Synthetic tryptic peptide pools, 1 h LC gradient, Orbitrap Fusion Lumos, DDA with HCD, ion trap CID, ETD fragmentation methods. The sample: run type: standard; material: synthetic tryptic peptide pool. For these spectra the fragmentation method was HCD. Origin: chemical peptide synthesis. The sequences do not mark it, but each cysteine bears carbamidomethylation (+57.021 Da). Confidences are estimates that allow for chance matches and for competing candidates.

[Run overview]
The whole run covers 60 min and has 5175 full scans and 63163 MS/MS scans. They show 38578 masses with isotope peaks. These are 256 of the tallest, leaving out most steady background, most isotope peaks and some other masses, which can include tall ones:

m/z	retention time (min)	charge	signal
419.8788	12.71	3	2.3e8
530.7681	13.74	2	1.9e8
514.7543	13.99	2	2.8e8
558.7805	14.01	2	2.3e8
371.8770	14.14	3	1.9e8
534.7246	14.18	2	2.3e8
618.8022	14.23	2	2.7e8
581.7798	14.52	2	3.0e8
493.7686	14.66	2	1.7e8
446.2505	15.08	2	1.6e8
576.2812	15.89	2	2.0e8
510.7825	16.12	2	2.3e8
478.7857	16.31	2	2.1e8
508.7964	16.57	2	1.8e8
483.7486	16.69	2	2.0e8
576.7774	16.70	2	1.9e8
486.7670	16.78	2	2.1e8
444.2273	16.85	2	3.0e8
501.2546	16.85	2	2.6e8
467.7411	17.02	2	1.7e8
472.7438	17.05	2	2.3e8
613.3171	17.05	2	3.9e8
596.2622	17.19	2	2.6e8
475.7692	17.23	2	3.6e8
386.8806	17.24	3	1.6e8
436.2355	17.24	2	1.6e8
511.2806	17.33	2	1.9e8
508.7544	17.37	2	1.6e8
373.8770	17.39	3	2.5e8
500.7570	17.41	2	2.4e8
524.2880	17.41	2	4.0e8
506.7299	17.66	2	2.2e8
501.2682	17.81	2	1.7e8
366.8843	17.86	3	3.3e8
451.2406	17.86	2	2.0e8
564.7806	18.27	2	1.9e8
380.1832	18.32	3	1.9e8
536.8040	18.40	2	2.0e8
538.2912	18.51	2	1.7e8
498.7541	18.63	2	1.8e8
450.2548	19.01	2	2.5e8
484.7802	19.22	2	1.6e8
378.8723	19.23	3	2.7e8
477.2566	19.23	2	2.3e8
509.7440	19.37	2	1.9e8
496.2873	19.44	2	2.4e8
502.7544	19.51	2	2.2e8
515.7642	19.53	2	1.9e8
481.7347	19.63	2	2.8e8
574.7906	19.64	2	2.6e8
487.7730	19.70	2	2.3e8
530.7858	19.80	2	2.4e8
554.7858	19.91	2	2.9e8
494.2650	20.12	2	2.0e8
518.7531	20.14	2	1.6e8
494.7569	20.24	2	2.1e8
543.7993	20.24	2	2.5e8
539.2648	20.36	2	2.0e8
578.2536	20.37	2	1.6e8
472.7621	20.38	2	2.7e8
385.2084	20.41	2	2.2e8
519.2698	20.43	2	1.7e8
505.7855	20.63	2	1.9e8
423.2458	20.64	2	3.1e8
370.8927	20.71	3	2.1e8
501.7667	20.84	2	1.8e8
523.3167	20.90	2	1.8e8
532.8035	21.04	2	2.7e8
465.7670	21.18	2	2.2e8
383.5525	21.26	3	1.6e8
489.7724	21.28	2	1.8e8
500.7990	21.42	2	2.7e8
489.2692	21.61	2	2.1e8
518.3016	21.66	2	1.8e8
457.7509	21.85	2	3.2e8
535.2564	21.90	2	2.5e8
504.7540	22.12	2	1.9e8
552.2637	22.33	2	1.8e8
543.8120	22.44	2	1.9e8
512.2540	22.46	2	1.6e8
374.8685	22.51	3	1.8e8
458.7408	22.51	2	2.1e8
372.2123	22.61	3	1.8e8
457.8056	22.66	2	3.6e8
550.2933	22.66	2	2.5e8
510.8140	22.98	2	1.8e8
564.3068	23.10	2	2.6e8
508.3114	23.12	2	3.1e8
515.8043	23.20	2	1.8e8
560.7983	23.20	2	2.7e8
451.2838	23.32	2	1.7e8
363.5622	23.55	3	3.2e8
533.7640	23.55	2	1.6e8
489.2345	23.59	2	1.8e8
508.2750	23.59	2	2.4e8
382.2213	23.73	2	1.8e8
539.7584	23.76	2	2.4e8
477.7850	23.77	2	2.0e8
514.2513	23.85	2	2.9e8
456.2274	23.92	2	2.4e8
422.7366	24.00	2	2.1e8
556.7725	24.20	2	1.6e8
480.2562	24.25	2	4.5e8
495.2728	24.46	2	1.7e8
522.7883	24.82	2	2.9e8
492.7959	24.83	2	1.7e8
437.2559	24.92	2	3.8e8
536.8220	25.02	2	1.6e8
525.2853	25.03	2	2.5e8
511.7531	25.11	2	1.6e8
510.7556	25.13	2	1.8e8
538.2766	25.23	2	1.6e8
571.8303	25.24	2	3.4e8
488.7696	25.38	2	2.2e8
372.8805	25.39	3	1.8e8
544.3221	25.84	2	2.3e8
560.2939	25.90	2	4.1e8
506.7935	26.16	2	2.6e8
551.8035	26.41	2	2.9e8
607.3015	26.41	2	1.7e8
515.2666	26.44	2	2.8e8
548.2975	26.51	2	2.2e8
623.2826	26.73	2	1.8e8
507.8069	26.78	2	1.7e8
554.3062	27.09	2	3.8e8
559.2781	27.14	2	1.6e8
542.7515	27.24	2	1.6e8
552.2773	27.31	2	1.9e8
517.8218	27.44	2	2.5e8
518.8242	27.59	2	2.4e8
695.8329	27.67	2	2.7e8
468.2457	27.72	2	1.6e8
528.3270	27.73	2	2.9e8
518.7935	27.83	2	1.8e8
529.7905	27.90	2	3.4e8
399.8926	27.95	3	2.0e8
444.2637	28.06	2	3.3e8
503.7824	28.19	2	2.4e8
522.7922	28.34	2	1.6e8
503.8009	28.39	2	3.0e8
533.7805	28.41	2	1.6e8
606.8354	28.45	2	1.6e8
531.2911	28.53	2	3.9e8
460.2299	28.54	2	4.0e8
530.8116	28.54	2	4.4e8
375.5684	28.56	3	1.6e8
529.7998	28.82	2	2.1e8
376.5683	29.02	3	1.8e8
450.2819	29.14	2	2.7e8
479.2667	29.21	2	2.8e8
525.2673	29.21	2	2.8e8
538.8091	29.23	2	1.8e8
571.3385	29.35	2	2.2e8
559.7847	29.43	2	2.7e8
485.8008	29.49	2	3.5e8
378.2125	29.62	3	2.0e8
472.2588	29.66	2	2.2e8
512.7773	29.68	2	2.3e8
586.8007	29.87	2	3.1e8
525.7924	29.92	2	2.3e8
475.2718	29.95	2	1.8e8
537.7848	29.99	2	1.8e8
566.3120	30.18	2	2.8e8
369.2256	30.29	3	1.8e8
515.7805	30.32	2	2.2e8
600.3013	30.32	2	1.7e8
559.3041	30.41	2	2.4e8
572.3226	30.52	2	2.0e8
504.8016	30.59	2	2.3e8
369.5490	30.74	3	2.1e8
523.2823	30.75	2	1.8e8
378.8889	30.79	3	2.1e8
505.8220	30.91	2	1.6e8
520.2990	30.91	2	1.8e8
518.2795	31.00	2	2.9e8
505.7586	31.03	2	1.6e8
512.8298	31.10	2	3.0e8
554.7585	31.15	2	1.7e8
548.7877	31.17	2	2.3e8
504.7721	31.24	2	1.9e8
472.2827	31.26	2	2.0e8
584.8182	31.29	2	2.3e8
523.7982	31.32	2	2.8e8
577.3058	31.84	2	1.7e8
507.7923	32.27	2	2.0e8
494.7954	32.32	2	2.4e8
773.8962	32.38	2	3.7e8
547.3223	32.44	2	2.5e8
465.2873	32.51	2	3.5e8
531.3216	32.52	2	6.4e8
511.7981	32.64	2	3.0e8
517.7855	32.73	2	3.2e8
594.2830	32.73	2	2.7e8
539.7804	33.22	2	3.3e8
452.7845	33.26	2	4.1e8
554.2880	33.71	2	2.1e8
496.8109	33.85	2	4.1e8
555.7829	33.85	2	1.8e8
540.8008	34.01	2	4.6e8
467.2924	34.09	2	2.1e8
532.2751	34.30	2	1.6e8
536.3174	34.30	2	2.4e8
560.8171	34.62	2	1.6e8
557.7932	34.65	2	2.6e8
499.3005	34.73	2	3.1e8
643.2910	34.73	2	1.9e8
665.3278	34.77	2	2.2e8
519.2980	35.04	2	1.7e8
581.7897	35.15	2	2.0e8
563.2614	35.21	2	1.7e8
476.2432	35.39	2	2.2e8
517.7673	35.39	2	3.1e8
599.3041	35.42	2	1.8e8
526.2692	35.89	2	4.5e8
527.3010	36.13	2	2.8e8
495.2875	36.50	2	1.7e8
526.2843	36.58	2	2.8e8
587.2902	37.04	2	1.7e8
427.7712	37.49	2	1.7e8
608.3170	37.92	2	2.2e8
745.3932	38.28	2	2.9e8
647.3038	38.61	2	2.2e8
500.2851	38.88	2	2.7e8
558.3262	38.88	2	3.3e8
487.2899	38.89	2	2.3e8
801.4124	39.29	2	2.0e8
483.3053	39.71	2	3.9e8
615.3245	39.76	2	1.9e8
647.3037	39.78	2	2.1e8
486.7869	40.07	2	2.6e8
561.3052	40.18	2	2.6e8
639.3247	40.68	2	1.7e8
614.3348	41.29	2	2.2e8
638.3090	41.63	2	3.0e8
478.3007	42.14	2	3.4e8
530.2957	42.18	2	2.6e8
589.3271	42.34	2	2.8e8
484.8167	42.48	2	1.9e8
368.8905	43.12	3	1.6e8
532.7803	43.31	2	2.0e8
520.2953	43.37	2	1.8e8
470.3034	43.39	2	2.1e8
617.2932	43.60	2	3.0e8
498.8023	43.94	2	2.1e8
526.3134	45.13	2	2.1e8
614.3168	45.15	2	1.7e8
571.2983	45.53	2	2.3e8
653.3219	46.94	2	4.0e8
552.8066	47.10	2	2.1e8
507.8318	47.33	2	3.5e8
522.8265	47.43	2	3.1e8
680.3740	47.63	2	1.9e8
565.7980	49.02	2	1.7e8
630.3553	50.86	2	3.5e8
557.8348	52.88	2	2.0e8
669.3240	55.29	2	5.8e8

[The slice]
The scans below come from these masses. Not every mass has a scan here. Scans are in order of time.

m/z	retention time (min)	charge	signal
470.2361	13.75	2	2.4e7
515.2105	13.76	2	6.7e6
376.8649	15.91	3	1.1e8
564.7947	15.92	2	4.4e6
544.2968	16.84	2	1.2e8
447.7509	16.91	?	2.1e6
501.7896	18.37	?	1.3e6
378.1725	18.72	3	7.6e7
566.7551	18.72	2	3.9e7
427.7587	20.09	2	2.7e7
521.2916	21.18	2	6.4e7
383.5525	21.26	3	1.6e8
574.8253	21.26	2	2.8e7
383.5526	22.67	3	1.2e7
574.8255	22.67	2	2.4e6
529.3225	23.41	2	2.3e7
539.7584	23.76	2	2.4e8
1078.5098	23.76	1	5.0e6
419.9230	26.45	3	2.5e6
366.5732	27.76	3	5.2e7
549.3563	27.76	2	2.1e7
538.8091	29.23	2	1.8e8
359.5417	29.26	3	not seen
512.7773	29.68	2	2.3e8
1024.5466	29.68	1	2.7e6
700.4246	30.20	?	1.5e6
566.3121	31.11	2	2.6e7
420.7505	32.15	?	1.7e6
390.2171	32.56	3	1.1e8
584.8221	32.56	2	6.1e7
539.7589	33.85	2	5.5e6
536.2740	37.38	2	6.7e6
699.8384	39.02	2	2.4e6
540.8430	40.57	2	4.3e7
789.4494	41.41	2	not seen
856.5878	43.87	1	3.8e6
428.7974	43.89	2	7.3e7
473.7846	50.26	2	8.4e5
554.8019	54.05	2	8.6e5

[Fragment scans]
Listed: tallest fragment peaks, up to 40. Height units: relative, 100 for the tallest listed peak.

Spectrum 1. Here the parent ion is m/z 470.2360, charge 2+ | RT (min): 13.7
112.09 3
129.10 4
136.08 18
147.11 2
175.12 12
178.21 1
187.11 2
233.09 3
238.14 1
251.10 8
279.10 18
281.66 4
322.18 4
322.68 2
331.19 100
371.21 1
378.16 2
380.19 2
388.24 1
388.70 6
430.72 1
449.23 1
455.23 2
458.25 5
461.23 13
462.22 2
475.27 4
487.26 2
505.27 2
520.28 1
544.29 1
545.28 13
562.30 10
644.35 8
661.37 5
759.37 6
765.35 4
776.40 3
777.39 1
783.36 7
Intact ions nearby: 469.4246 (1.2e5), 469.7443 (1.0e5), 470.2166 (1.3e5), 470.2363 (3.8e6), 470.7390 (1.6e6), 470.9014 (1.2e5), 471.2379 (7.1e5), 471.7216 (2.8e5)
Peak labels: {"112.09": "imm R-NH3", "136.08": "imm Y", "175.12": "y1", "187.11": "int. VS", "238.14": "y4^2+", "251.10": "a2", "279.10": "b2", "281.66": "y5^2+", "322.18": "y6-H2O^2+", "322.68": "y6-H2O^2+ iso1", "331.19": "y6^2+", "371.21": "y3-NH3", "378.16": "b3", "380.19": "y7-NH3^2+", "388.24": "y3", "388.70": "y7^2+", "458.25": "y4-NH3", "461.23": "parent-H2O^2+", "475.27": "y4", "544.29": "y5-H2O", "545.28": "y5-NH3", "562.30": "y5", "644.35": "y6-NH3", "661.37": "y6", "759.37": "y7-NH3", "765.35": "b7", "776.40": "y7", "777.39": "y7 iso1"}
Interpretation: YDVSSGRR
Probability: 99%

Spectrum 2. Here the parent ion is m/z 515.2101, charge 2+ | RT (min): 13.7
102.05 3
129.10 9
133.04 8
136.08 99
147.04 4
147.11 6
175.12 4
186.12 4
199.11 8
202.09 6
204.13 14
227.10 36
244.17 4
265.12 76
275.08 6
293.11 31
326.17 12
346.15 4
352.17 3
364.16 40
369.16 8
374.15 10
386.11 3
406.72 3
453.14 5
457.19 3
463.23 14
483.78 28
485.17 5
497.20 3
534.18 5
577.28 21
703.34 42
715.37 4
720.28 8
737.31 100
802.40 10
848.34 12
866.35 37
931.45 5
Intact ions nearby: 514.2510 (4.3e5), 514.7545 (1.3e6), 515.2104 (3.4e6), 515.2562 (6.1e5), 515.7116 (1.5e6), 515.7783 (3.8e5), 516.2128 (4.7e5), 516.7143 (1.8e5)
Peak labels: {"102.05": "imm E", "129.10": "y1-H2O", "133.04": "imm C(cam)", "136.08": "imm Y", "147.11": "y1", "186.12": "y2-H2O", "204.13": "y2", "265.12": "a2", "275.08": "int. CN", "293.11": "b2", "346.15": "y3-H2O", "364.16": "y3", "369.16": "y6^2+", "374.15": "int. CNV", "453.14": "b3", "463.23": "y4", "534.18": "int. CNVC", "577.28": "y5", "720.28": "y6-NH3", "737.31": "y6", "848.34": "y7-H2O", "866.35": "y7"}
Interpretation: YECNVCGK
Probability: 99%

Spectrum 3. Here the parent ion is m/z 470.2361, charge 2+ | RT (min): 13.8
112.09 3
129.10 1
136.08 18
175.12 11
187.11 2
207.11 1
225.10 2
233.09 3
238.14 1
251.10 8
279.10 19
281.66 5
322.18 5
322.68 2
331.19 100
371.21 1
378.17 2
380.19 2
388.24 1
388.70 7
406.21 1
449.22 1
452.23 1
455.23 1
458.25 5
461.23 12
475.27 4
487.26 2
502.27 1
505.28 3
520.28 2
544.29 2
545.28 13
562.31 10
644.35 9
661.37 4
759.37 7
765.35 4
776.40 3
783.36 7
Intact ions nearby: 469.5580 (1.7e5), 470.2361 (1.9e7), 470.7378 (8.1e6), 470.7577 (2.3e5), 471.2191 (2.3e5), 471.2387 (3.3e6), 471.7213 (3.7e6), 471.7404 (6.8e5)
Same precursor as scan 1 and at about the same time. Shared peaks include scan 1's y4, y4^2+, y5, y5^2+, y6, y6^2+, y7 and y7^2+.
Peak labels: {"112.09": "imm R-NH3", "136.08": "imm Y", "175.12": "y1", "187.11": "int. VS", "238.14": "y4^2+", "251.10": "a2", "279.10": "b2", "281.66": "y5^2+", "322.18": "y6-H2O^2+", "322.68": "y6-H2O^2+ iso1", "331.19": "y6^2+", "371.21": "y3-NH3", "378.17": "b3", "380.19": "y7-NH3^2+", "388.24": "y3", "388.70": "y7^2+", "458.25": "y4-NH3", "461.23": "parent-H2O^2+", "475.27": "y4", "544.29": "y5-H2O", "545.28": "y5-NH3", "562.31": "y5", "644.35": "y6-NH3", "661.37": "y6", "759.37": "y7-NH3", "765.35": "b7", "776.40": "y7"}
Interpretation: YDVSSGRR
Probability: 99%

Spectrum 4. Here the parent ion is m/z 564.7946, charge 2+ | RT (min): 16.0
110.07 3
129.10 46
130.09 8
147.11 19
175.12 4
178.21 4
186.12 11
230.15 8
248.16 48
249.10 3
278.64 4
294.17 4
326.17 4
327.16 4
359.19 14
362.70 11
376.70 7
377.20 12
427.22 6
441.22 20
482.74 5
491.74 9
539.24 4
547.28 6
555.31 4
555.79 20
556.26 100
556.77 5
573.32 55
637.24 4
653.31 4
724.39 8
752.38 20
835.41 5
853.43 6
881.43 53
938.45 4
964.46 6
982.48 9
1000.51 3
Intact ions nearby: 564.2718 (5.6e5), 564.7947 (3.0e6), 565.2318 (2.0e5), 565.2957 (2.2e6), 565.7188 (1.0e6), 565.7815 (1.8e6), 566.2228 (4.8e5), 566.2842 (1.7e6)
Peak labels: {"110.07": "imm H", "129.10": "y1-H2O", "130.09": "y1-NH3", "147.11": "y1", "230.15": "y2-H2O", "248.16": "y2", "278.64": "b4^2+", "294.17": "b2", "326.17": "int. PVE", "327.16": "b5^2+", "359.19": "y3-H2O", "376.70": "b6^2+", "377.20": "y3", "427.22": "int. PVET", "441.22": "b7^2+", "482.74": "b8-H2O^2+", "491.74": "b8^2+", "539.24": "b4-NH3", "555.79": "parent-H2O^2+", "556.26": "b4", "573.32": "y5", "653.31": "b5", "724.39": "a6", "752.38": "b6", "835.41": "y7", "853.43": "a7", "881.43": "b7", "964.46": "b8-H2O", "982.48": "b8"}
Interpretation: HRFDPVETK
Probability: 99%

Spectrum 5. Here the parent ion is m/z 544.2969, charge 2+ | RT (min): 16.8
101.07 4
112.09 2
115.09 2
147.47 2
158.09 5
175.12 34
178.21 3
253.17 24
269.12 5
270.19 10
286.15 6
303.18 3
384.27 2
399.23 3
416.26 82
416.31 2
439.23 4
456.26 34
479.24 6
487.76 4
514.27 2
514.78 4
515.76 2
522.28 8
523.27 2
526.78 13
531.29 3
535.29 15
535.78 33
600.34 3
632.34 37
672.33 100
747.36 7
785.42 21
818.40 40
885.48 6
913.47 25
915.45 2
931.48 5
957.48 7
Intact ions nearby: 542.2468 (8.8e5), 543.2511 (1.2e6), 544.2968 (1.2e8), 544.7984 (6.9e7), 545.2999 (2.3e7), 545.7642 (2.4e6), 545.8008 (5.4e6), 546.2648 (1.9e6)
Peak labels: {"101.07": "imm Q", "112.09": "imm R-NH3", "158.09": "y1-NH3", "175.12": "y1", "253.17": "b2-NH3", "270.19": "b2", "286.15": "y2-NH3", "303.18": "y2", "399.23": "y3-NH3", "416.26": "y3", "439.23": "b4-NH3", "456.26": "b4", "479.24": "y8-NH3^2+", "487.76": "y8^2+", "531.29": "y4", "535.29": "parent-H2O^2+", "535.78": "parent-NH3^2+", "632.34": "y5", "672.33": "b6", "747.36": "y6", "785.42": "b7", "818.40": "y7", "885.48": "a8", "913.47": "b8", "957.48": "y8-NH3"}
Interpretation: LRADTDLQR
Probability: 99%

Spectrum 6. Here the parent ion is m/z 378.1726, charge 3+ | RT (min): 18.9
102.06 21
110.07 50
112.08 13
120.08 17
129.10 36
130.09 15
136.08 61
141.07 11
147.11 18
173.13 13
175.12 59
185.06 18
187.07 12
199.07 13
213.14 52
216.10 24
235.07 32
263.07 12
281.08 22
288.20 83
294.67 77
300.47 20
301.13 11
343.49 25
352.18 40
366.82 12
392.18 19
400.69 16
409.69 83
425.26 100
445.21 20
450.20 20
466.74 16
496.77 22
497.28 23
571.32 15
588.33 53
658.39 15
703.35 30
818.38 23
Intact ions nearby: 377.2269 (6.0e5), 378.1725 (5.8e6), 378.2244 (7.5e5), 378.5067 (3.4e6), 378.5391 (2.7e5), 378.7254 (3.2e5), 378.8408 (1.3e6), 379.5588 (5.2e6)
Peak labels: {"102.06": "imm E", "110.07": "imm H", "136.08": "imm Y", "175.12": "y1", "187.07": "int. AD", "213.14": "y3^2+", "216.10": "a2", "288.20": "y2", "294.67": "y4^2+", "301.13": "int. YH", "352.18": "y5^2+", "400.69": "y6-H2O^2+", "409.69": "y6^2+", "425.26": "y3", "445.21": "y7^2+", "588.33": "y4", "703.35": "y5", "818.38": "y6"}
Interpretation: NEADDYHLR
Probability: 99%

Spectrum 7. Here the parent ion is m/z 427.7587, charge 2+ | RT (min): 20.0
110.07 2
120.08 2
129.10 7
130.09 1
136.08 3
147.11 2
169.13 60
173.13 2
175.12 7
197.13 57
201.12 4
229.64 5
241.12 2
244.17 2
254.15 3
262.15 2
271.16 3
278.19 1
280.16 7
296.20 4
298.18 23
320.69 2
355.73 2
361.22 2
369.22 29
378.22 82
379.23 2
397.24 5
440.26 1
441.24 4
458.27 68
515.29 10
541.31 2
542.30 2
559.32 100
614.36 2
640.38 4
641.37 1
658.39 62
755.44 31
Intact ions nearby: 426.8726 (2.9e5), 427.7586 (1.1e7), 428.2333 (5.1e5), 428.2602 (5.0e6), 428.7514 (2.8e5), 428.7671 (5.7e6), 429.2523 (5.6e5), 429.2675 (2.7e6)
Peak labels: {"169.13": "a2", "173.13": "int. VT-CO", "197.13": "b2", "201.12": "int. VT", "229.64": "y4^2+", "271.16": "y5-H2O^2+", "278.19": "b3-H2O", "280.16": "y5^2+", "296.20": "b3", "298.18": "int. PVT", "320.69": "y6-H2O^2+", "361.22": "y3", "369.22": "y7-H2O^2+", "378.22": "y7^2+", "379.23": "b4-H2O", "397.24": "b4", "440.26": "y4-H2O", "441.24": "y4-NH3", "458.27": "y4", "541.31": "y5-H2O", "542.30": "y5-NH3", "559.32": "y5", "640.38": "y6-H2O", "641.37": "y6-H2O iso1", "658.39": "y6", "755.44": "y7"}
Interpretation: VPVTPRVS
Probability: 98%

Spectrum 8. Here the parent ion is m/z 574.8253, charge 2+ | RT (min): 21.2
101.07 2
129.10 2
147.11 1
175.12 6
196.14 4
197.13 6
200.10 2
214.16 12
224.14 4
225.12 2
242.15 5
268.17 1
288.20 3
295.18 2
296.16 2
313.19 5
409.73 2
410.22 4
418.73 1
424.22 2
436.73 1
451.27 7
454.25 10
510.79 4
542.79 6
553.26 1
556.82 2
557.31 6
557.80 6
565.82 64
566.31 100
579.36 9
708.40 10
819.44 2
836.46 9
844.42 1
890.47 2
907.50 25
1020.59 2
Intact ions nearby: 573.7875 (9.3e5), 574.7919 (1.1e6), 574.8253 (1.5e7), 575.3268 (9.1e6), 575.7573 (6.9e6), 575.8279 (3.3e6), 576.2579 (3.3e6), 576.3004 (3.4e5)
Peak labels: {"101.07": "a1", "175.12": "y1", "200.10": "int. AQ", "214.16": "a2", "224.14": "b2-H2O", "225.12": "b2-NH3", "242.15": "b2", "288.20": "y2", "295.18": "b3-H2O", "296.16": "b3-NH3", "313.19": "b3", "409.73": "y6-H2O^2+", "410.22": "y6-NH3^2+", "418.73": "y6^2+", "424.22": "b4-NH3", "451.27": "y3", "454.25": "y7^2+", "510.79": "y8^2+", "553.26": "b5-NH3", "565.82": "parent-H2O^2+", "566.31": "parent-NH3^2+", "579.36": "y4", "708.40": "y5", "819.44": "y6-NH3", "836.46": "y6", "844.42": "b7-NH3", "890.47": "y7-NH3", "907.50": "y7", "1020.59": "y8"}
Interpretation: QLAQEKYLR
Probability: 99%

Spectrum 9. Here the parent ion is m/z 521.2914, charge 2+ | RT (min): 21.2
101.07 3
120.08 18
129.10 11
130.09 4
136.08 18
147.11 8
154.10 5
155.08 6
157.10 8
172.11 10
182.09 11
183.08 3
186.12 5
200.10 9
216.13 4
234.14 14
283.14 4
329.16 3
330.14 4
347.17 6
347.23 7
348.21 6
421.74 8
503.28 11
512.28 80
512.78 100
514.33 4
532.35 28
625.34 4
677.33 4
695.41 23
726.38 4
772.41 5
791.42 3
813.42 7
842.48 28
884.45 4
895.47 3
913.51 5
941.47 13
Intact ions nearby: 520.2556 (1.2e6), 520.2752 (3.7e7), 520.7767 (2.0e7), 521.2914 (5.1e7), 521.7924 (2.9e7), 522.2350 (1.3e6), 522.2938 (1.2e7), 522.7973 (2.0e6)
Peak labels: {"101.07": "a1", "120.08": "imm F", "129.10": "y1-H2O", "130.09": "y1-NH3", "136.08": "imm Y", "147.11": "y1", "172.11": "a2", "182.09": "b2-H2O", "183.08": "b2-NH3", "186.12": "int. GK", "200.10": "b2", "216.13": "y2-H2O", "234.14": "y2", "329.16": "b3-H2O", "330.14": "b3-NH3", "347.17": "b3", "347.23": "y3", "348.21": "y6^2+", "421.74": "y7^2+", "512.28": "parent-H2O^2+", "512.78": "parent-NH3^2+", "514.33": "y5-H2O", "532.35": "y5", "695.41": "y6", "791.42": "b7-NH3", "842.48": "y7", "895.47": "b8", "913.51": "y8"}
Interpretation: QAFYGKLSK
Probability: 99%

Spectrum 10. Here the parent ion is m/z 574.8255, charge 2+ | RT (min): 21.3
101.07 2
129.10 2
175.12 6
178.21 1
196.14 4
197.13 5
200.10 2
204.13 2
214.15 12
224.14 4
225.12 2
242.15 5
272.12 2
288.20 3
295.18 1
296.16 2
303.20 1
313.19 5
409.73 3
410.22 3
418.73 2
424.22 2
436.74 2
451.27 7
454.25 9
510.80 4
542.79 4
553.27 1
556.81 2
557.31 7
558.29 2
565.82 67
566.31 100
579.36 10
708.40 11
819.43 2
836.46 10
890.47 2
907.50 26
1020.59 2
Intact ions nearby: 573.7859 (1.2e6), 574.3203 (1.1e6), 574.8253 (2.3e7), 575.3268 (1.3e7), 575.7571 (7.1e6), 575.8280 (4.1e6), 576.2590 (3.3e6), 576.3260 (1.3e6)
Same precursor as scan 8 and at about the same time. Recurring here: scan 8's y4, y5, y6, y6^2+, y7, y7^2+, y8 and y8^2+.
Peak labels: {"101.07": "a1", "175.12": "y1", "200.10": "int. AQ", "214.15": "a2", "224.14": "b2-H2O", "225.12": "b2-NH3", "242.15": "b2", "288.20": "y2", "295.18": "b3-H2O", "296.16": "b3-NH3", "313.19": "b3", "409.73": "y6-H2O^2+", "410.22": "y6-NH3^2+", "418.73": "y6^2+", "424.22": "b4-NH3", "451.27": "y3", "454.25": "y7^2+", "510.80": "y8^2+", "553.27": "b5-NH3", "565.82": "parent-H2O^2+", "566.31": "parent-NH3^2+", "579.36": "y4", "708.40": "y5", "819.43": "y6-NH3", "836.46": "y6", "890.47": "y7-NH3", "907.50": "y7", "1020.59": "y8"}
Interpretation: QLAQEKYLR
Probability: 99%

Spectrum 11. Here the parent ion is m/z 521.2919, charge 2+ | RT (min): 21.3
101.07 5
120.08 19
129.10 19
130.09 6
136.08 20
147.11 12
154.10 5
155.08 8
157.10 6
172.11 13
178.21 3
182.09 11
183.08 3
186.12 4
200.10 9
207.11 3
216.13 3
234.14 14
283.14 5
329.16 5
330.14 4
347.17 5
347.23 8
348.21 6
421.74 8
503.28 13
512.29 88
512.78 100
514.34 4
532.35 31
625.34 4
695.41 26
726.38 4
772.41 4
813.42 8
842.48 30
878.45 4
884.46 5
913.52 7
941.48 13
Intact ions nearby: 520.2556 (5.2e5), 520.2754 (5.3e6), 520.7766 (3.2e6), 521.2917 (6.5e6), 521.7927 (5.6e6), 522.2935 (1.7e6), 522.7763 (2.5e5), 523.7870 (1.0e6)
Same precursor as scan 9 and at about the same time. Shared peaks include scan 9's y2, y3, y5, y6, y6^2+, y7, y7^2+ and y8.
Peak labels: {"101.07": "a1", "120.08": "imm F", "129.10": "y1-H2O", "130.09": "y1-NH3", "136.08": "imm Y", "147.11": "y1", "172.11": "a2", "182.09": "b2-H2O", "183.08": "b2-NH3", "186.12": "int. GK", "200.10": "b2", "216.13": "y2-H2O", "234.14": "y2", "329.16": "b3-H2O", "330.14": "b3-NH3", "347.17": "b3", "347.23": "y3", "348.21": "y6^2+", "421.74": "y7^2+", "512.29": "parent-H2O^2+", "512.78": "parent-NH3^2+", "514.34": "y5-H2O", "532.35": "y5", "695.41": "y6", "842.48": "y7", "878.45": "b8-NH3", "913.52": "y8"}
Interpretation: QAFYGKLSK
Probability: 99%

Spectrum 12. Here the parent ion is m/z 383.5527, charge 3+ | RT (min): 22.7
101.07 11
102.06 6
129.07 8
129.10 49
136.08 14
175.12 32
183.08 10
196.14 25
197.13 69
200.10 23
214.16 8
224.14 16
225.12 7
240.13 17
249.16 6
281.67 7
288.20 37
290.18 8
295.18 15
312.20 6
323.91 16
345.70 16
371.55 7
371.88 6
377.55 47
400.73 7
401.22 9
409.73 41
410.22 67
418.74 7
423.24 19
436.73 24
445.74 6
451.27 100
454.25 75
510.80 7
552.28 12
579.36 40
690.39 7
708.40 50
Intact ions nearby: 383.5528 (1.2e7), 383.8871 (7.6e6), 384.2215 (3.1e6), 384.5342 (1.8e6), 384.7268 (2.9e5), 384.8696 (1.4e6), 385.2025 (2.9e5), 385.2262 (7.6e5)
Same neutral mass as scan 10, at another charge. Shared peaks include scan 10's y1, y2, y3, y4, y5, y6^2+, y7^2+ and y8^2+.
Peak labels: {"101.07": "a1", "102.06": "imm E", "136.08": "imm Y", "175.12": "y1", "200.10": "int. AQ", "214.16": "a2", "224.14": "b2-H2O", "225.12": "b2-NH3", "281.67": "y4-NH3^2+", "288.20": "y2", "290.18": "y4^2+", "295.18": "b3-H2O", "345.70": "y5-H2O^2+", "377.55": "parent-H2O^3+", "409.73": "y6-H2O^2+", "410.22": "y6-NH3^2+", "418.74": "y6^2+", "423.24": "b4-H2O", "445.74": "y7-NH3^2+", "451.27": "y3", "454.25": "y7^2+", "510.80": "y8^2+", "552.28": "b5-H2O", "579.36": "y4", "690.39": "y5-H2O", "708.40": "y5"}
Interpretation: QLAQEKYLR
Probability: 99%

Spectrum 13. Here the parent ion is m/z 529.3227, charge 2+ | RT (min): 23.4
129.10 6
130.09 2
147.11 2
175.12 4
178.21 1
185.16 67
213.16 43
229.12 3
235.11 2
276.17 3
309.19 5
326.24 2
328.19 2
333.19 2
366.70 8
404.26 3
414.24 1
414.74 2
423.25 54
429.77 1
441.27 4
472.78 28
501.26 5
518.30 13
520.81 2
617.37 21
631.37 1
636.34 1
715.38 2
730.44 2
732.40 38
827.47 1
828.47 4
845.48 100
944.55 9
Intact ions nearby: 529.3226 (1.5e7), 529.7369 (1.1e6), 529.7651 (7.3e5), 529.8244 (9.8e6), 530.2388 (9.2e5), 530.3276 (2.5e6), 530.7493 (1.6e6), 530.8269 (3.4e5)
Peak labels: {"175.12": "y1", "185.16": "a2", "213.16": "b2", "229.12": "int. LD", "276.17": "y2", "309.19": "y5^2+", "326.24": "b3", "328.19": "int. VLD", "366.70": "y6^2+", "404.26": "y3", "414.24": "y7-H2O^2+", "414.74": "y7-NH3^2+", "423.25": "y7^2+", "441.27": "b4", "472.78": "y8^2+", "518.30": "y4", "520.81": "parent-NH3^2+", "617.37": "y5", "715.38": "y6-NH3", "732.40": "y6", "827.47": "y7-H2O", "845.48": "y7", "944.55": "y8"}
Interpretation: IVLDVNKTR
Probability: 99%

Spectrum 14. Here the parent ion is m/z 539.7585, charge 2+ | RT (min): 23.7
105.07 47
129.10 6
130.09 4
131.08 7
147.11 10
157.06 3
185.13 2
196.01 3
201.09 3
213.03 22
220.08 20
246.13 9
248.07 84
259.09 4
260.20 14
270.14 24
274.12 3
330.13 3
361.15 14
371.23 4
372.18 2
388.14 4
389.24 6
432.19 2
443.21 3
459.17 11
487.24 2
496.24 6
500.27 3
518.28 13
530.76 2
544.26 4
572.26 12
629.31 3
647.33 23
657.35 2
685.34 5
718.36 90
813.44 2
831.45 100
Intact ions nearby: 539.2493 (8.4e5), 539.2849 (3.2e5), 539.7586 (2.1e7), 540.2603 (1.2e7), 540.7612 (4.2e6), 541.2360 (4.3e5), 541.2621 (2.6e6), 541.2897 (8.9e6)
Peak labels: {"129.10": "y1-H2O", "130.09": "y1-NH3", "147.11": "y1", "185.13": "int. LA", "201.09": "int. AE", "220.08": "a2", "246.13": "int. CL-CO", "248.07": "b2", "259.09": "int. EE", "260.20": "y2", "274.12": "int. CL", "330.13": "int. AEE", "361.15": "b3", "371.23": "y3-H2O", "372.18": "int. EEI", "388.14": "int. EEE", "389.24": "y3", "432.19": "b4", "443.21": "int. LAEE", "459.17": "int. AEEE", "487.24": "y8-H2O^2+", "496.24": "y8^2+", "500.27": "y4-H2O", "518.28": "y4", "530.76": "parent-H2O^2+", "629.31": "y5-H2O", "647.33": "y5", "718.36": "y6", "813.44": "y7-H2O", "831.45": "y7"}
Interpretation: SCLAEEEIK
Probability: 99%

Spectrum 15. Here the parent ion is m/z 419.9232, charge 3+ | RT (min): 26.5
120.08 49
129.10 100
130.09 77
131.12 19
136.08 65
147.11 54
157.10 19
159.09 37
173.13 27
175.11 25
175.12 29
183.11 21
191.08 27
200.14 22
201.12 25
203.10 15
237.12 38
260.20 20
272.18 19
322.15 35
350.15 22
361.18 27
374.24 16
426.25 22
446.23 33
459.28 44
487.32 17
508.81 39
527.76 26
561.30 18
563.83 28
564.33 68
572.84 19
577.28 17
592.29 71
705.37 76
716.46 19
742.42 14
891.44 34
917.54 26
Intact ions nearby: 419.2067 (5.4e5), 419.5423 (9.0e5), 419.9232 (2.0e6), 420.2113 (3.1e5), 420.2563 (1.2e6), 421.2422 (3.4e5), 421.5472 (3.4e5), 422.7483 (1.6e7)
Peak labels: {"129.10": "y1-H2O", "130.09": "y1-NH3", "147.11": "y1", "260.20": "y2", "374.24": "y3", "459.28": "y8^2+", "487.32": "y4", "508.81": "y9^2+", "563.83": "y10-H2O^2+", "564.33": "y10-NH3^2+", "572.84": "y10^2+", "716.46": "y6", "917.54": "y8"}
Interpretation: IQVSNTKINLK
Probability: 98%

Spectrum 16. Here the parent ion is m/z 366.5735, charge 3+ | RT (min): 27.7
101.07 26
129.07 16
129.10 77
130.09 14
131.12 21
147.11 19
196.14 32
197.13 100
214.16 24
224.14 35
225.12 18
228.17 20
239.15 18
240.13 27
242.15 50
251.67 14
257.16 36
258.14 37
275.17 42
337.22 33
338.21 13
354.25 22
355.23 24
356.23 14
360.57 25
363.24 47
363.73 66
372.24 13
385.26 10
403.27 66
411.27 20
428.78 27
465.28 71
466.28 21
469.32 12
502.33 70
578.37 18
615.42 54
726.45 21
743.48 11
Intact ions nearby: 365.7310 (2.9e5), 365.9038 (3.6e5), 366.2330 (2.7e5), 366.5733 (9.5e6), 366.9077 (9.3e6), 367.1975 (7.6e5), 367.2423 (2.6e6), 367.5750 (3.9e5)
Peak labels: {"101.07": "a1", "129.10": "y1-H2O", "130.09": "y1-NH3", "147.11": "y1", "214.16": "a2", "224.14": "b2-H2O", "225.12": "b2-NH3", "228.17": "int. VK", "242.15": "b2", "251.67": "y4^2+", "257.16": "y2-H2O", "258.14": "y2-NH3", "275.17": "y2", "337.22": "b3-H2O", "338.21": "b3-NH3", "355.23": "b3", "356.23": "int. VKQ", "360.57": "parent-H2O^3+", "363.73": "y6-NH3^2+", "372.24": "y6^2+", "385.26": "y3-H2O", "403.27": "y3", "428.78": "y7^2+", "465.28": "b4-H2O", "466.28": "b4-H2O iso1", "469.32": "int. QIVK", "502.33": "y4", "578.37": "b5-H2O", "615.42": "y5", "726.45": "y6-NH3", "743.48": "y6"}
Interpretation: QLLQIVKQK
Probability: 99%

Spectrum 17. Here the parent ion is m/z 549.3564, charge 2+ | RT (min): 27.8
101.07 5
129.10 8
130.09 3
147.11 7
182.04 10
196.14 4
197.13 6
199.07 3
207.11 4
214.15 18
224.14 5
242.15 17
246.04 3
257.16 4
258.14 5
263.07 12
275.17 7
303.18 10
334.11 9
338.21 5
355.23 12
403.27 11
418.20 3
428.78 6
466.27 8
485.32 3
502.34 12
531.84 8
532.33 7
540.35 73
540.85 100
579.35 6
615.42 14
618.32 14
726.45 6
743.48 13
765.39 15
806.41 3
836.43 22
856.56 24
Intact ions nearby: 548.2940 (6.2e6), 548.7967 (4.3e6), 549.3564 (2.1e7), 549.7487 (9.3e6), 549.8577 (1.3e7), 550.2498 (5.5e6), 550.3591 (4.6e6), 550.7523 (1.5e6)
Same neutral mass as scan 16, at another charge and at about the same time. Recurring here: scan 16's b3, y1, y2, y3, y4, y5, y6 and y7^2+.
Peak labels: {"101.07": "a1", "129.10": "y1-H2O", "130.09": "y1-NH3", "147.11": "y1", "214.15": "a2", "224.14": "b2-H2O", "242.15": "b2", "257.16": "y2-H2O", "258.14": "y2-NH3", "275.17": "y2", "338.21": "b3-NH3", "355.23": "b3", "403.27": "y3", "428.78": "y7^2+", "466.27": "b4-NH3", "485.32": "y8^2+", "502.34": "y4", "540.35": "parent-H2O^2+", "540.85": "parent-NH3^2+", "579.35": "b5-NH3", "615.42": "y5", "726.45": "y6-NH3", "743.48": "y6", "856.56": "y7"}
Interpretation: QLLQIVKQK
Probability: 99%
Further peaks fit a co-eluting peptide: DM(ox)AFSIDQR, charge 2, m/z 549.75; its peaks: b2 263.07, y2 303.18, b3 334.11, y3 418.20, y5 618.32, y6 765.39, y7 836.43

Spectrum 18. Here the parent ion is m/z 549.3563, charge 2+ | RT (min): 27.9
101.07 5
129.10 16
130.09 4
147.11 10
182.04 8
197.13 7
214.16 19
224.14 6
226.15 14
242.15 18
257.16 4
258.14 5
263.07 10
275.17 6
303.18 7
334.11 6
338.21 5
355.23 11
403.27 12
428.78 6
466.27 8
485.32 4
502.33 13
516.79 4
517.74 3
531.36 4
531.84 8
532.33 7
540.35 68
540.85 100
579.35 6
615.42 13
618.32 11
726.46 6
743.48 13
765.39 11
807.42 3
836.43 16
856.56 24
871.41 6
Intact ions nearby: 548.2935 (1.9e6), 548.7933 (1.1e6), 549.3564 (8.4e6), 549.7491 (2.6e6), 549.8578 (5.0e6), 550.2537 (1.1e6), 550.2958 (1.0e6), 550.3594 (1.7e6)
The same precursor as scan 17 and at about the same time. Recurring here: scan 17's y2, y3, y4, y5, y6, y7, y7^2+ and y8^2+.
Peak labels: {"101.07": "a1", "129.10": "y1-H2O", "130.09": "y1-NH3", "147.11": "y1", "214.16": "a2", "224.14": "b2-H2O", "242.15": "b2", "257.16": "y2-H2O", "258.14": "y2-NH3", "275.17": "y2", "338.21": "b3-NH3", "355.23": "b3", "403.27": "y3", "428.78": "y7^2+", "466.27": "b4-NH3", "485.32": "y8^2+", "502.33": "y4", "540.35": "parent-H2O^2+", "540.85": "parent-NH3^2+", "579.35": "b5-NH3", "615.42": "y5", "726.46": "y6-NH3", "743.48": "y6", "856.56": "y7"}
Interpretation: QLLQIVKQK
Probability: 99%
Further peaks fit a co-eluting peptide: DM(ox)AFSIDQR, charge 2, m/z 549.75; its peaks: b2 263.07, y2 303.18, b3 334.11, y5 618.32, y6 765.39, y7 836.43

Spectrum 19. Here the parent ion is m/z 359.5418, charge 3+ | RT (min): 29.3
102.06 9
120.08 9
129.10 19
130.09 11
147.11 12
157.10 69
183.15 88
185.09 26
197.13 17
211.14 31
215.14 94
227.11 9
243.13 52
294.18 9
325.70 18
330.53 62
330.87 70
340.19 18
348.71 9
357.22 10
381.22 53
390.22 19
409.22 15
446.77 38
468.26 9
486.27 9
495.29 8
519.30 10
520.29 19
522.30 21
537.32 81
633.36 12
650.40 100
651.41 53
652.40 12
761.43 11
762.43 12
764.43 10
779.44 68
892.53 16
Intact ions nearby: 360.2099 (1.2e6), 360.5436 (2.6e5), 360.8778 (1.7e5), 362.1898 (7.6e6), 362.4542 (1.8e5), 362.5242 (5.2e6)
Peak labels: {"102.06": "imm E", "120.08": "imm F", "129.10": "y1-H2O", "130.09": "y1-NH3", "147.11": "y1", "157.10": "a2", "183.15": "int. PL-CO", "185.09": "b2", "211.14": "int. PL", "215.14": "int. LE-CO", "243.13": "int. LE", "294.18": "y2", "325.70": "y5^2+", "330.53": "y8^3+", "330.87": "y8^3+ iso1", "340.19": "int. PLE", "357.22": "int. ISR", "381.22": "y6-H2O^2+", "390.22": "y6^2+", "446.77": "y7^2+", "486.27": "int. EISR", "495.29": "y8^2+", "519.30": "y4-H2O", "520.29": "y4-NH3", "537.32": "y4", "650.40": "y5", "651.41": "y5 iso1", "761.43": "y6-H2O", "779.44": "y6", "892.53": "y7"}
Interpretation: SPLEISRFK
Probability: 99%

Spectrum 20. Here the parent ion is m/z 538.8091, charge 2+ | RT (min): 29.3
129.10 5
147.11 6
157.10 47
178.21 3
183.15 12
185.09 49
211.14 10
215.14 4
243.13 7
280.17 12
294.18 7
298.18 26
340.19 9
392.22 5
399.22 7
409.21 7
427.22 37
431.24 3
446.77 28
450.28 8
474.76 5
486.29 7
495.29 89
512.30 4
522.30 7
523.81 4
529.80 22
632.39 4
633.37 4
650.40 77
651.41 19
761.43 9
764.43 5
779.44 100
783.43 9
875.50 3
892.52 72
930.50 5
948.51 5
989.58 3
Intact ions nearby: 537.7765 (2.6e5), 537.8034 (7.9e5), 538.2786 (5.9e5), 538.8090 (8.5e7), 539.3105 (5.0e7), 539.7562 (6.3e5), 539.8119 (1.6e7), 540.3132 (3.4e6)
The same neutral mass as scan 19, in a different charge state and at about the same time. Shared peaks include that scan's b2, y1, y2, y5, y6, y7, y7^2+ and y8^2+.
Peak labels: {"129.10": "y1-H2O", "147.11": "y1", "157.10": "a2", "183.15": "int. PL-CO", "185.09": "b2", "211.14": "int. PL", "215.14": "int. LE-CO", "243.13": "int. LE", "280.17": "b3-H2O", "294.18": "y2", "298.18": "b3", "340.19": "int. PLE", "392.22": "b7^2+", "399.22": "a4", "427.22": "b4", "446.77": "y7^2+", "450.28": "y3", "486.29": "y8-H2O^2+", "495.29": "y8^2+", "529.80": "parent-H2O^2+", "632.39": "y5-H2O", "633.37": "y5-NH3", "650.40": "y5", "651.41": "y5 iso1", "761.43": "y6-H2O", "779.44": "y6", "783.43": "b7", "875.50": "y7-NH3", "892.52": "y7", "930.50": "b8", "989.58": "y8"}
Interpretation: SPLEISRFK
Probability: 98%

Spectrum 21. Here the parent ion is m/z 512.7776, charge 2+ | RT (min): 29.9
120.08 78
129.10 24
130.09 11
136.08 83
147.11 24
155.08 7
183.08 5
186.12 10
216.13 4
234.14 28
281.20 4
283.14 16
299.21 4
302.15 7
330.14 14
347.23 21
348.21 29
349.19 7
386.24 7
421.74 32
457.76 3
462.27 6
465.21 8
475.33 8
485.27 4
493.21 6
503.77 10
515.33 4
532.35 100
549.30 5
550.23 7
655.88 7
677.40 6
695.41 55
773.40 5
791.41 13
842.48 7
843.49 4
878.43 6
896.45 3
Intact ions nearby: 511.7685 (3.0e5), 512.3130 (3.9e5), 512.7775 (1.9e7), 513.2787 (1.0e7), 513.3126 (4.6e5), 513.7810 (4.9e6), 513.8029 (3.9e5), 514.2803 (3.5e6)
Against scan 9, the neutral mass is about 17.03 Da lighter. The peaks in common include that scan's y1, y2, y3, y5, y6, y6^2+, y7 and y7^2+. Shifted by that mass: that scan's b2 to 183.08, b3 to 330.14.
Peak labels: {"120.08": "imm F", "129.10": "y1-H2O", "130.09": "y1-NH3", "136.08": "imm Y", "147.11": "y1", "155.08": "a2", "183.08": "b2", "186.12": "int. GK", "216.13": "y2-H2O", "234.14": "y2", "299.21": "int. GKL", "302.15": "a3", "330.14": "b3", "347.23": "y3", "348.21": "y6^2+", "349.19": "int. YGK", "386.24": "int. GKLS", "421.74": "y7^2+", "462.27": "int. YGKL", "465.21": "a4", "475.33": "y4", "493.21": "b4", "503.77": "parent-H2O^2+", "532.35": "y5", "550.23": "b5", "677.40": "y6-H2O", "695.41": "y6", "773.40": "b7-H2O", "791.41": "b7", "842.48": "y7", "843.49": "y7 iso1"}
Interpretation: (pyro)-QAFYGKLSK
Probability: 99%

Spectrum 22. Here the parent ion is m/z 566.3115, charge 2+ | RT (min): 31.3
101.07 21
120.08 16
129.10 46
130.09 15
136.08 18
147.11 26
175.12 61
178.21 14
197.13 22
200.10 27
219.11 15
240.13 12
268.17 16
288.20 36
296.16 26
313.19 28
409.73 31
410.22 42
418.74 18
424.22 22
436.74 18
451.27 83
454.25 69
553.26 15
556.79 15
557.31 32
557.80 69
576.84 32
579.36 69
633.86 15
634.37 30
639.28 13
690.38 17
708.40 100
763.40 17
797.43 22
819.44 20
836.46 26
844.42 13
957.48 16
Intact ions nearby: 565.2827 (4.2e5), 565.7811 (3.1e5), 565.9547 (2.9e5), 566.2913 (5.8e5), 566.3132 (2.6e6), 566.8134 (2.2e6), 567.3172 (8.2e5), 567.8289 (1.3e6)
Compared with scan 8, this peptide measures about 17.03 Da lighter. Shared peaks include scan 8's y1, y2, y3, y4, y5, y6, y6^2+ and y7^2+. Shifted by that mass: scan 8's b3 to 296.16.
Peak labels: {"101.07": "imm Q", "136.08": "imm Y", "175.12": "y1", "197.13": "a2", "200.10": "int. AQ", "268.17": "a3", "288.20": "y2", "296.16": "b3", "313.19": "int. LAQ", "409.73": "y6-H2O^2+", "410.22": "y6-NH3^2+", "418.74": "y6^2+", "424.22": "b4", "451.27": "y3", "454.25": "y7^2+", "553.26": "b5", "557.31": "parent-H2O^2+", "557.80": "parent-NH3^2+", "579.36": "y4", "690.38": "y5-H2O", "708.40": "y5", "819.44": "y6-NH3", "836.46": "y6", "844.42": "b7"}
Interpretation: (pyro)-QLAQEKYLR
Probability: 99%

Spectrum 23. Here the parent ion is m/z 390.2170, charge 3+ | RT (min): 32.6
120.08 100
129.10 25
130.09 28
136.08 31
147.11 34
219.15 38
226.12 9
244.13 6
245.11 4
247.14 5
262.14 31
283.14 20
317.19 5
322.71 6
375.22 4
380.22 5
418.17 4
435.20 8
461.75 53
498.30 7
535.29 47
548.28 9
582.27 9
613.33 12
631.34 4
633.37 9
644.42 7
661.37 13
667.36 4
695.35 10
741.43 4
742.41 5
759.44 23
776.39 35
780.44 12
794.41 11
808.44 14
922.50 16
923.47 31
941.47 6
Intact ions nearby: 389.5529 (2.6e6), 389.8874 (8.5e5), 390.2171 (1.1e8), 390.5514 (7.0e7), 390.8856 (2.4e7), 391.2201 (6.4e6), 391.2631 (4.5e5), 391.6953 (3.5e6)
Peak labels: {"120.08": "imm F", "129.10": "y1-H2O", "130.09": "y1-NH3", "136.08": "imm Y", "147.11": "y1", "219.15": "a2", "244.13": "y2-H2O", "245.11": "y2-NH3", "247.14": "b2", "262.14": "y2", "322.71": "y5^2+", "375.22": "y3", "380.22": "y6^2+", "435.20": "int. YDR", "461.75": "y7^2+", "498.30": "int. DRLI", "535.29": "y8^2+", "548.28": "int. YDRL", "582.27": "int. FYDR", "644.42": "y5", "741.43": "y6-H2O", "742.41": "y6-NH3", "759.44": "y6", "922.50": "y7"}
Interpretation: VFYDRLIDK
Probability: 99%

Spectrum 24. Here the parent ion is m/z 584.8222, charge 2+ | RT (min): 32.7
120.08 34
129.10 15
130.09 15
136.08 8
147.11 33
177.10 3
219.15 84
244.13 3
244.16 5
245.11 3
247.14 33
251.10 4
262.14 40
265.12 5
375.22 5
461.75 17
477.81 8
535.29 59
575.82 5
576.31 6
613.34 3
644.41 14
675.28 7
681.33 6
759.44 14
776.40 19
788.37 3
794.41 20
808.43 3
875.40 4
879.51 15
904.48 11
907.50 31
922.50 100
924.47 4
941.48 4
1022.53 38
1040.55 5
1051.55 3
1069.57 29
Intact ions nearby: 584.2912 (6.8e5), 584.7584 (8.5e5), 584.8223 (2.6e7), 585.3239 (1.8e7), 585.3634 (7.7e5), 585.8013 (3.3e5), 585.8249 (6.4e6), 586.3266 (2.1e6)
Same neutral mass as scan 23, at another charge and at about the same time. The peaks in common include that scan's y1, y2, y3, y5, y6, y7, y7^2+ and y8^2+.
Peak labels: {"120.08": "imm F", "129.10": "y1-H2O", "130.09": "y1-NH3", "136.08": "imm Y", "147.11": "y1", "219.15": "a2", "244.13": "y2-H2O", "245.11": "y2-NH3", "247.14": "b2", "262.14": "y2", "375.22": "y3", "461.75": "y7^2+", "535.29": "y8^2+", "575.82": "parent-H2O^2+", "576.31": "parent-NH3^2+", "644.41": "y5", "681.33": "b5", "759.44": "y6", "794.41": "b6", "879.51": "a7", "904.48": "y7-H2O", "907.50": "b7", "922.50": "y7", "1022.53": "b8", "1051.55": "y8-H2O", "1069.57": "y8"}
Interpretation: VFYDRLIDK
Probability: 99%

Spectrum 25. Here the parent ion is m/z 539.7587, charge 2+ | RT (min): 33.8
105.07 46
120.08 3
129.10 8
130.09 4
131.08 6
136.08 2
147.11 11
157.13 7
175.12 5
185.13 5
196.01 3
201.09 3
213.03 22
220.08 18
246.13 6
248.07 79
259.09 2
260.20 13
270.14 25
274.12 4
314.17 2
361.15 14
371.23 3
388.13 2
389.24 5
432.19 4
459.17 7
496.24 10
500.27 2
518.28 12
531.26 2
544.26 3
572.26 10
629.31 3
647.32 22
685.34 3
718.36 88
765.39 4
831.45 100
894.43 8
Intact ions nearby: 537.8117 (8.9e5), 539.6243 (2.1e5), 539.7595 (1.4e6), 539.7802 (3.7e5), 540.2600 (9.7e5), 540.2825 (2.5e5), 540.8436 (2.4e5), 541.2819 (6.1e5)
The same precursor as scan 14, but 10 min later. Shared peaks include scan 14's y1, y2, y3, y4, y5, y6, y7 and y8^2+.
Peak labels: {"129.10": "y1-H2O", "130.09": "y1-NH3", "147.11": "y1", "157.13": "int. LA-CO", "185.13": "int. LA", "201.09": "int. AE", "220.08": "a2", "246.13": "int. CL-CO", "248.07": "b2", "259.09": "int. EE", "260.20": "y2", "274.12": "int. CL", "314.17": "int. LAE", "361.15": "b3", "371.23": "y3-H2O", "388.13": "int. EEE", "389.24": "y3", "432.19": "b4", "459.17": "int. AEEE", "496.24": "y8^2+", "500.27": "y4-H2O", "518.28": "y4", "629.31": "y5-H2O", "647.32": "y5", "718.36": "y6", "831.45": "y7"}
Interpretation: SCLAEEEIK
Probability: 99%

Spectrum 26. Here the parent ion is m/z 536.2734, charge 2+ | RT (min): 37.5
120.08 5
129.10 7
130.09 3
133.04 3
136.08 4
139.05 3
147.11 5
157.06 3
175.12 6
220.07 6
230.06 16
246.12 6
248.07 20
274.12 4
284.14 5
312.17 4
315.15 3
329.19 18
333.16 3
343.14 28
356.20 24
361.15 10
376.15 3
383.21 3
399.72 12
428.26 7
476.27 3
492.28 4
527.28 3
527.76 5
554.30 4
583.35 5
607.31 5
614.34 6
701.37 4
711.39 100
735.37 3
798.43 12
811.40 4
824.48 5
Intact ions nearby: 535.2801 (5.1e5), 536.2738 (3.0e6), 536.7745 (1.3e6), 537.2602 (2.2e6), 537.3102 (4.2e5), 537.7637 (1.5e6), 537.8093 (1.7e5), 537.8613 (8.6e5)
Peak labels: {"133.04": "a1", "175.12": "y1", "220.07": "a2", "230.06": "b2-H2O", "248.07": "b2", "284.14": "int. PW", "329.19": "y3", "333.16": "a3", "343.14": "b3-H2O", "356.20": "y6^2+", "361.15": "b3", "383.21": "int. PWV", "428.26": "y4", "527.76": "parent-NH3^2+", "614.34": "y5", "711.39": "y6", "824.48": "y7"}
Interpretation: CSIPWVPGR
Probability: 99%

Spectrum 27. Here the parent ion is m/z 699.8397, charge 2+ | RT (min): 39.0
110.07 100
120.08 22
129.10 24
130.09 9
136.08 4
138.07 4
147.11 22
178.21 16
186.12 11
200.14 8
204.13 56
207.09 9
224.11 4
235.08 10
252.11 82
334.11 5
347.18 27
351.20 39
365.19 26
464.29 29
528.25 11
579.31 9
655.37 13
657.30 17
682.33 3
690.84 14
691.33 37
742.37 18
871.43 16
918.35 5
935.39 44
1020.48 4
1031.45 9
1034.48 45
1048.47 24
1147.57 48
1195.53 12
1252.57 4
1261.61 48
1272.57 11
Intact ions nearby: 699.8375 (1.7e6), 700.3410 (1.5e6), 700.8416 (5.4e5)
Peak labels: {"110.07": "imm H", "120.08": "imm F", "129.10": "y1-H2O", "130.09": "y1-NH3", "136.08": "imm Y", "147.11": "y1", "186.12": "y2-H2O", "204.13": "y2", "224.11": "a2", "235.08": "b2-NH3", "252.11": "b2", "347.18": "b3-H2O", "351.20": "y3", "365.19": "b3", "464.29": "y4", "528.25": "b4", "579.31": "y5", "657.30": "b5", "690.84": "parent-H2O^2+", "691.33": "parent-NH3^2+", "742.37": "y6", "871.43": "y7", "918.35": "b7-NH3", "935.39": "b7", "1020.48": "a8", "1031.45": "b8-NH3", "1034.48": "y8", "1048.47": "b8", "1147.57": "y9", "1195.53": "b9", "1252.57": "b10", "1261.61": "y10"}
Interpretation: HNLYEYDLFGK
Probability: 99%

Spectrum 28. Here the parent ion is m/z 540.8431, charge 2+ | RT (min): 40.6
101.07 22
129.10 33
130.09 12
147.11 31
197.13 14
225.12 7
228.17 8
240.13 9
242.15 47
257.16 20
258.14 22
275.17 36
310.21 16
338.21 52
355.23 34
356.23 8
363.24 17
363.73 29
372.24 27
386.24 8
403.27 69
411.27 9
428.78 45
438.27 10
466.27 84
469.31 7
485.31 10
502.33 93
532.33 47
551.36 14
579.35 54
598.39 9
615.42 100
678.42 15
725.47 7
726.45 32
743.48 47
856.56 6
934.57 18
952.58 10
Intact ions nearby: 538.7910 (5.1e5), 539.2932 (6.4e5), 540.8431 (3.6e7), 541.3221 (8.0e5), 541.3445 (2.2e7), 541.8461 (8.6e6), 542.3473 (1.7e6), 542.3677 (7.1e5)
Relative to scan 18, this peptide measures about 17.03 Da lighter. The peaks in common include scan 18's y1, y2, y3, y4, y5, y6, y7 and y7^2+. Shifted by that mass: scan 18's b2 to 225.12, b3 to 338.21.
Peak labels: {"101.07": "imm Q", "129.10": "y1-H2O", "130.09": "y1-NH3", "147.11": "y1", "197.13": "a2", "225.12": "b2", "228.17": "int. VK", "242.15": "int. LQ", "257.16": "y2-H2O", "258.14": "y2-NH3", "275.17": "y2", "310.21": "a3", "338.21": "b3", "355.23": "int. LLQ", "356.23": "int. VKQ", "363.73": "y6-NH3^2+", "372.24": "y6^2+", "386.24": "y3-NH3", "403.27": "y3", "428.78": "y7^2+", "438.27": "a4", "466.27": "b4", "469.31": "int. QIVK", "502.33": "y4", "532.33": "parent-NH3^2+", "551.36": "a5", "579.35": "b5", "598.39": "y5-NH3", "615.42": "y5", "678.42": "b6", "726.45": "y6-NH3", "743.48": "y6", "856.56": "y7", "934.57": "b8"}
Interpretation: (pyro)-QLLQIVKQK
Probability: 99%

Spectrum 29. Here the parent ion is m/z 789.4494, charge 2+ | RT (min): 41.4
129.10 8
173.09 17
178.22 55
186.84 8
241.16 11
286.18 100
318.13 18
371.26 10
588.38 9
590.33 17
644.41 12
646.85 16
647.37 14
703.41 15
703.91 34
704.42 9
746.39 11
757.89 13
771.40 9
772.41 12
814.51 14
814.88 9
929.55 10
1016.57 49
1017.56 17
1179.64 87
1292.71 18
Peak labels: {"173.09": "b2", "286.18": "b3", "590.33": "y10^2+", "644.41": "y5", "646.85": "y11^2+", "703.41": "y12^2+", "746.39": "b7-H2O", "814.51": "y7", "929.55": "y8", "1016.57": "y9", "1017.56": "y9 iso1", "1179.64": "y10", "1292.71": "y11"}
Interpretation: TALIYSDGLKEVLR
Probability: 99%

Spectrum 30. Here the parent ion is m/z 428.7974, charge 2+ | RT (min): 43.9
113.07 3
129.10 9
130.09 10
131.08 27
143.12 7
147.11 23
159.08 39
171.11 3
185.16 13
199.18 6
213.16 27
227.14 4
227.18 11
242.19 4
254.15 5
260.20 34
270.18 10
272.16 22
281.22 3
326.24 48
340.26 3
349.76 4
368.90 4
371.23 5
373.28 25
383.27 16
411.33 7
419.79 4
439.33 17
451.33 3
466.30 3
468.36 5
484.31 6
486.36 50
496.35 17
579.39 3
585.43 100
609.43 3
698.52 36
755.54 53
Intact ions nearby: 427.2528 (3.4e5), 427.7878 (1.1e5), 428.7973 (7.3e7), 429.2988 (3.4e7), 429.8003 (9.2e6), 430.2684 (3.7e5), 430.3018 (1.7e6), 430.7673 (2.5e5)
Peak labels: {"129.10": "y1-H2O", "130.09": "y1-NH3", "131.08": "a2", "147.11": "y1", "159.08": "b2", "185.16": "int. LV-CO", "199.18": "int. LI-CO", "213.16": "int. LV", "227.18": "int. LI", "242.19": "y2-H2O", "254.15": "b3-H2O", "260.20": "y2", "272.16": "b3", "326.24": "int. LVL", "340.26": "int. LIL", "349.76": "y6^2+", "371.23": "b4", "373.28": "y3", "419.79": "parent-H2O^2+", "439.33": "int. LVLI", "466.30": "b5-H2O", "468.36": "y4-H2O", "484.31": "b5", "486.36": "y4", "579.39": "b6-H2O", "585.43": "y5", "698.52": "y6"}
Interpretation: ASLVLILK
Probability: 95%

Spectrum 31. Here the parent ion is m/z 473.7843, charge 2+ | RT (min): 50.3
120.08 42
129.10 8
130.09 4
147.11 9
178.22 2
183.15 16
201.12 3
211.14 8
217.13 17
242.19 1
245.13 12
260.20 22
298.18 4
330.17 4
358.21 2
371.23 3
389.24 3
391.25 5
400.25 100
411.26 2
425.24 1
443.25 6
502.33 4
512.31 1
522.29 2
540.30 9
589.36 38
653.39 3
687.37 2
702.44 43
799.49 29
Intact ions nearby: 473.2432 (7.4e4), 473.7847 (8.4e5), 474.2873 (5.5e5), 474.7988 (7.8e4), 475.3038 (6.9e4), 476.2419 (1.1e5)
Peak labels: {"120.08": "imm F", "129.10": "y1-H2O", "130.09": "y1-NH3", "147.11": "y1", "183.15": "int. PL-CO", "201.12": "int. LS", "211.14": "int. PL", "217.13": "a2", "242.19": "y2-H2O", "245.13": "b2", "260.20": "y2", "298.18": "int. PLS", "330.17": "int. SLE", "358.21": "b3", "371.23": "y3-H2O", "389.24": "y3", "391.25": "y7-H2O^2+", "400.25": "y7^2+", "411.26": "int. PLSL", "443.25": "int. LSLE", "502.33": "y4", "540.30": "int. PLSLE", "589.36": "y5", "653.39": "int. PLSLEL", "687.37": "b6", "702.44": "y6", "799.49": "y7"}
Interpretation: FPLSLELK
Probability: 99%

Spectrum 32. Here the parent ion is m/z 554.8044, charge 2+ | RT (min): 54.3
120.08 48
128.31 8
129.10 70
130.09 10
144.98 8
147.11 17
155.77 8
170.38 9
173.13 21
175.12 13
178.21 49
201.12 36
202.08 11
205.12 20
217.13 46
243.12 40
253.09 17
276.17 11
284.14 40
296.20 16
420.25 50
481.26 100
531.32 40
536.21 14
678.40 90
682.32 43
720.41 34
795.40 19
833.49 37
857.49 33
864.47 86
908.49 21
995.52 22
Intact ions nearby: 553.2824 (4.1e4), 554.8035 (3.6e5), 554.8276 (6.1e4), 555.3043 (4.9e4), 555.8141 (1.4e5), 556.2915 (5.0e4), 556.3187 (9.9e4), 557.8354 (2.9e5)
Peak labels: no ion series assigned
Interpretation: not identified

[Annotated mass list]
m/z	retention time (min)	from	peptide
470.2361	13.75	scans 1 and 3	YDVSSGRR
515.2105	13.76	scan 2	YECNVCGK
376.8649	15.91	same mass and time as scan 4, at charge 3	HRFDPVETK
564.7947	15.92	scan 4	HRFDPVETK
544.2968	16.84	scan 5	LRADTDLQR
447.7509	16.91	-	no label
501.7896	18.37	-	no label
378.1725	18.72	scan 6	NEADDYHLR
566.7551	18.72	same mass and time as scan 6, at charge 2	NEADDYHLR
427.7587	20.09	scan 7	VPVTPRVS
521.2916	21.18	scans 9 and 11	QAFYGKLSK
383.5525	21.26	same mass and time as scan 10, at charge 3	QLAQEKYLR
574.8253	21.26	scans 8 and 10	QLAQEKYLR
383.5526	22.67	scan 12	QLAQEKYLR
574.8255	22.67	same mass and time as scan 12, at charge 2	QLAQEKYLR
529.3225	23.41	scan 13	IVLDVNKTR
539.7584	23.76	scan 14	SCLAEEEIK
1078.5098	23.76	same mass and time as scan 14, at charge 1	SCLAEEEIK
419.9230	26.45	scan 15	IQVSNTKINLK
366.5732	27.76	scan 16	QLLQIVKQK
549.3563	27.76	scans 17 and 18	QLLQIVKQK
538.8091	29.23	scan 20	SPLEISRFK
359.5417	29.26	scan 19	SPLEISRFK
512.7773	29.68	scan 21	(pyro)-QAFYGKLSK
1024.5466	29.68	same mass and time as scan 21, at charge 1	(pyro)-QAFYGKLSK
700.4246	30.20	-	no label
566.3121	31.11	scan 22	(pyro)-QLAQEKYLR
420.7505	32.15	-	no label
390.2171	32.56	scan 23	VFYDRLIDK
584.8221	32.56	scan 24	VFYDRLIDK
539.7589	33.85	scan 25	SCLAEEEIK
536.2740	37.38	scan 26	CSIPWVPGR
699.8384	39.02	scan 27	HNLYEYDLFGK
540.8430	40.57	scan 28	(pyro)-QLLQIVKQK
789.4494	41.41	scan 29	TALIYSDGLKEVLR
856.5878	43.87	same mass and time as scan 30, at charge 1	ASLVLILK
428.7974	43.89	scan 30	ASLVLILK
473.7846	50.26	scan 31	FPLSLELK
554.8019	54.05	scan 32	no label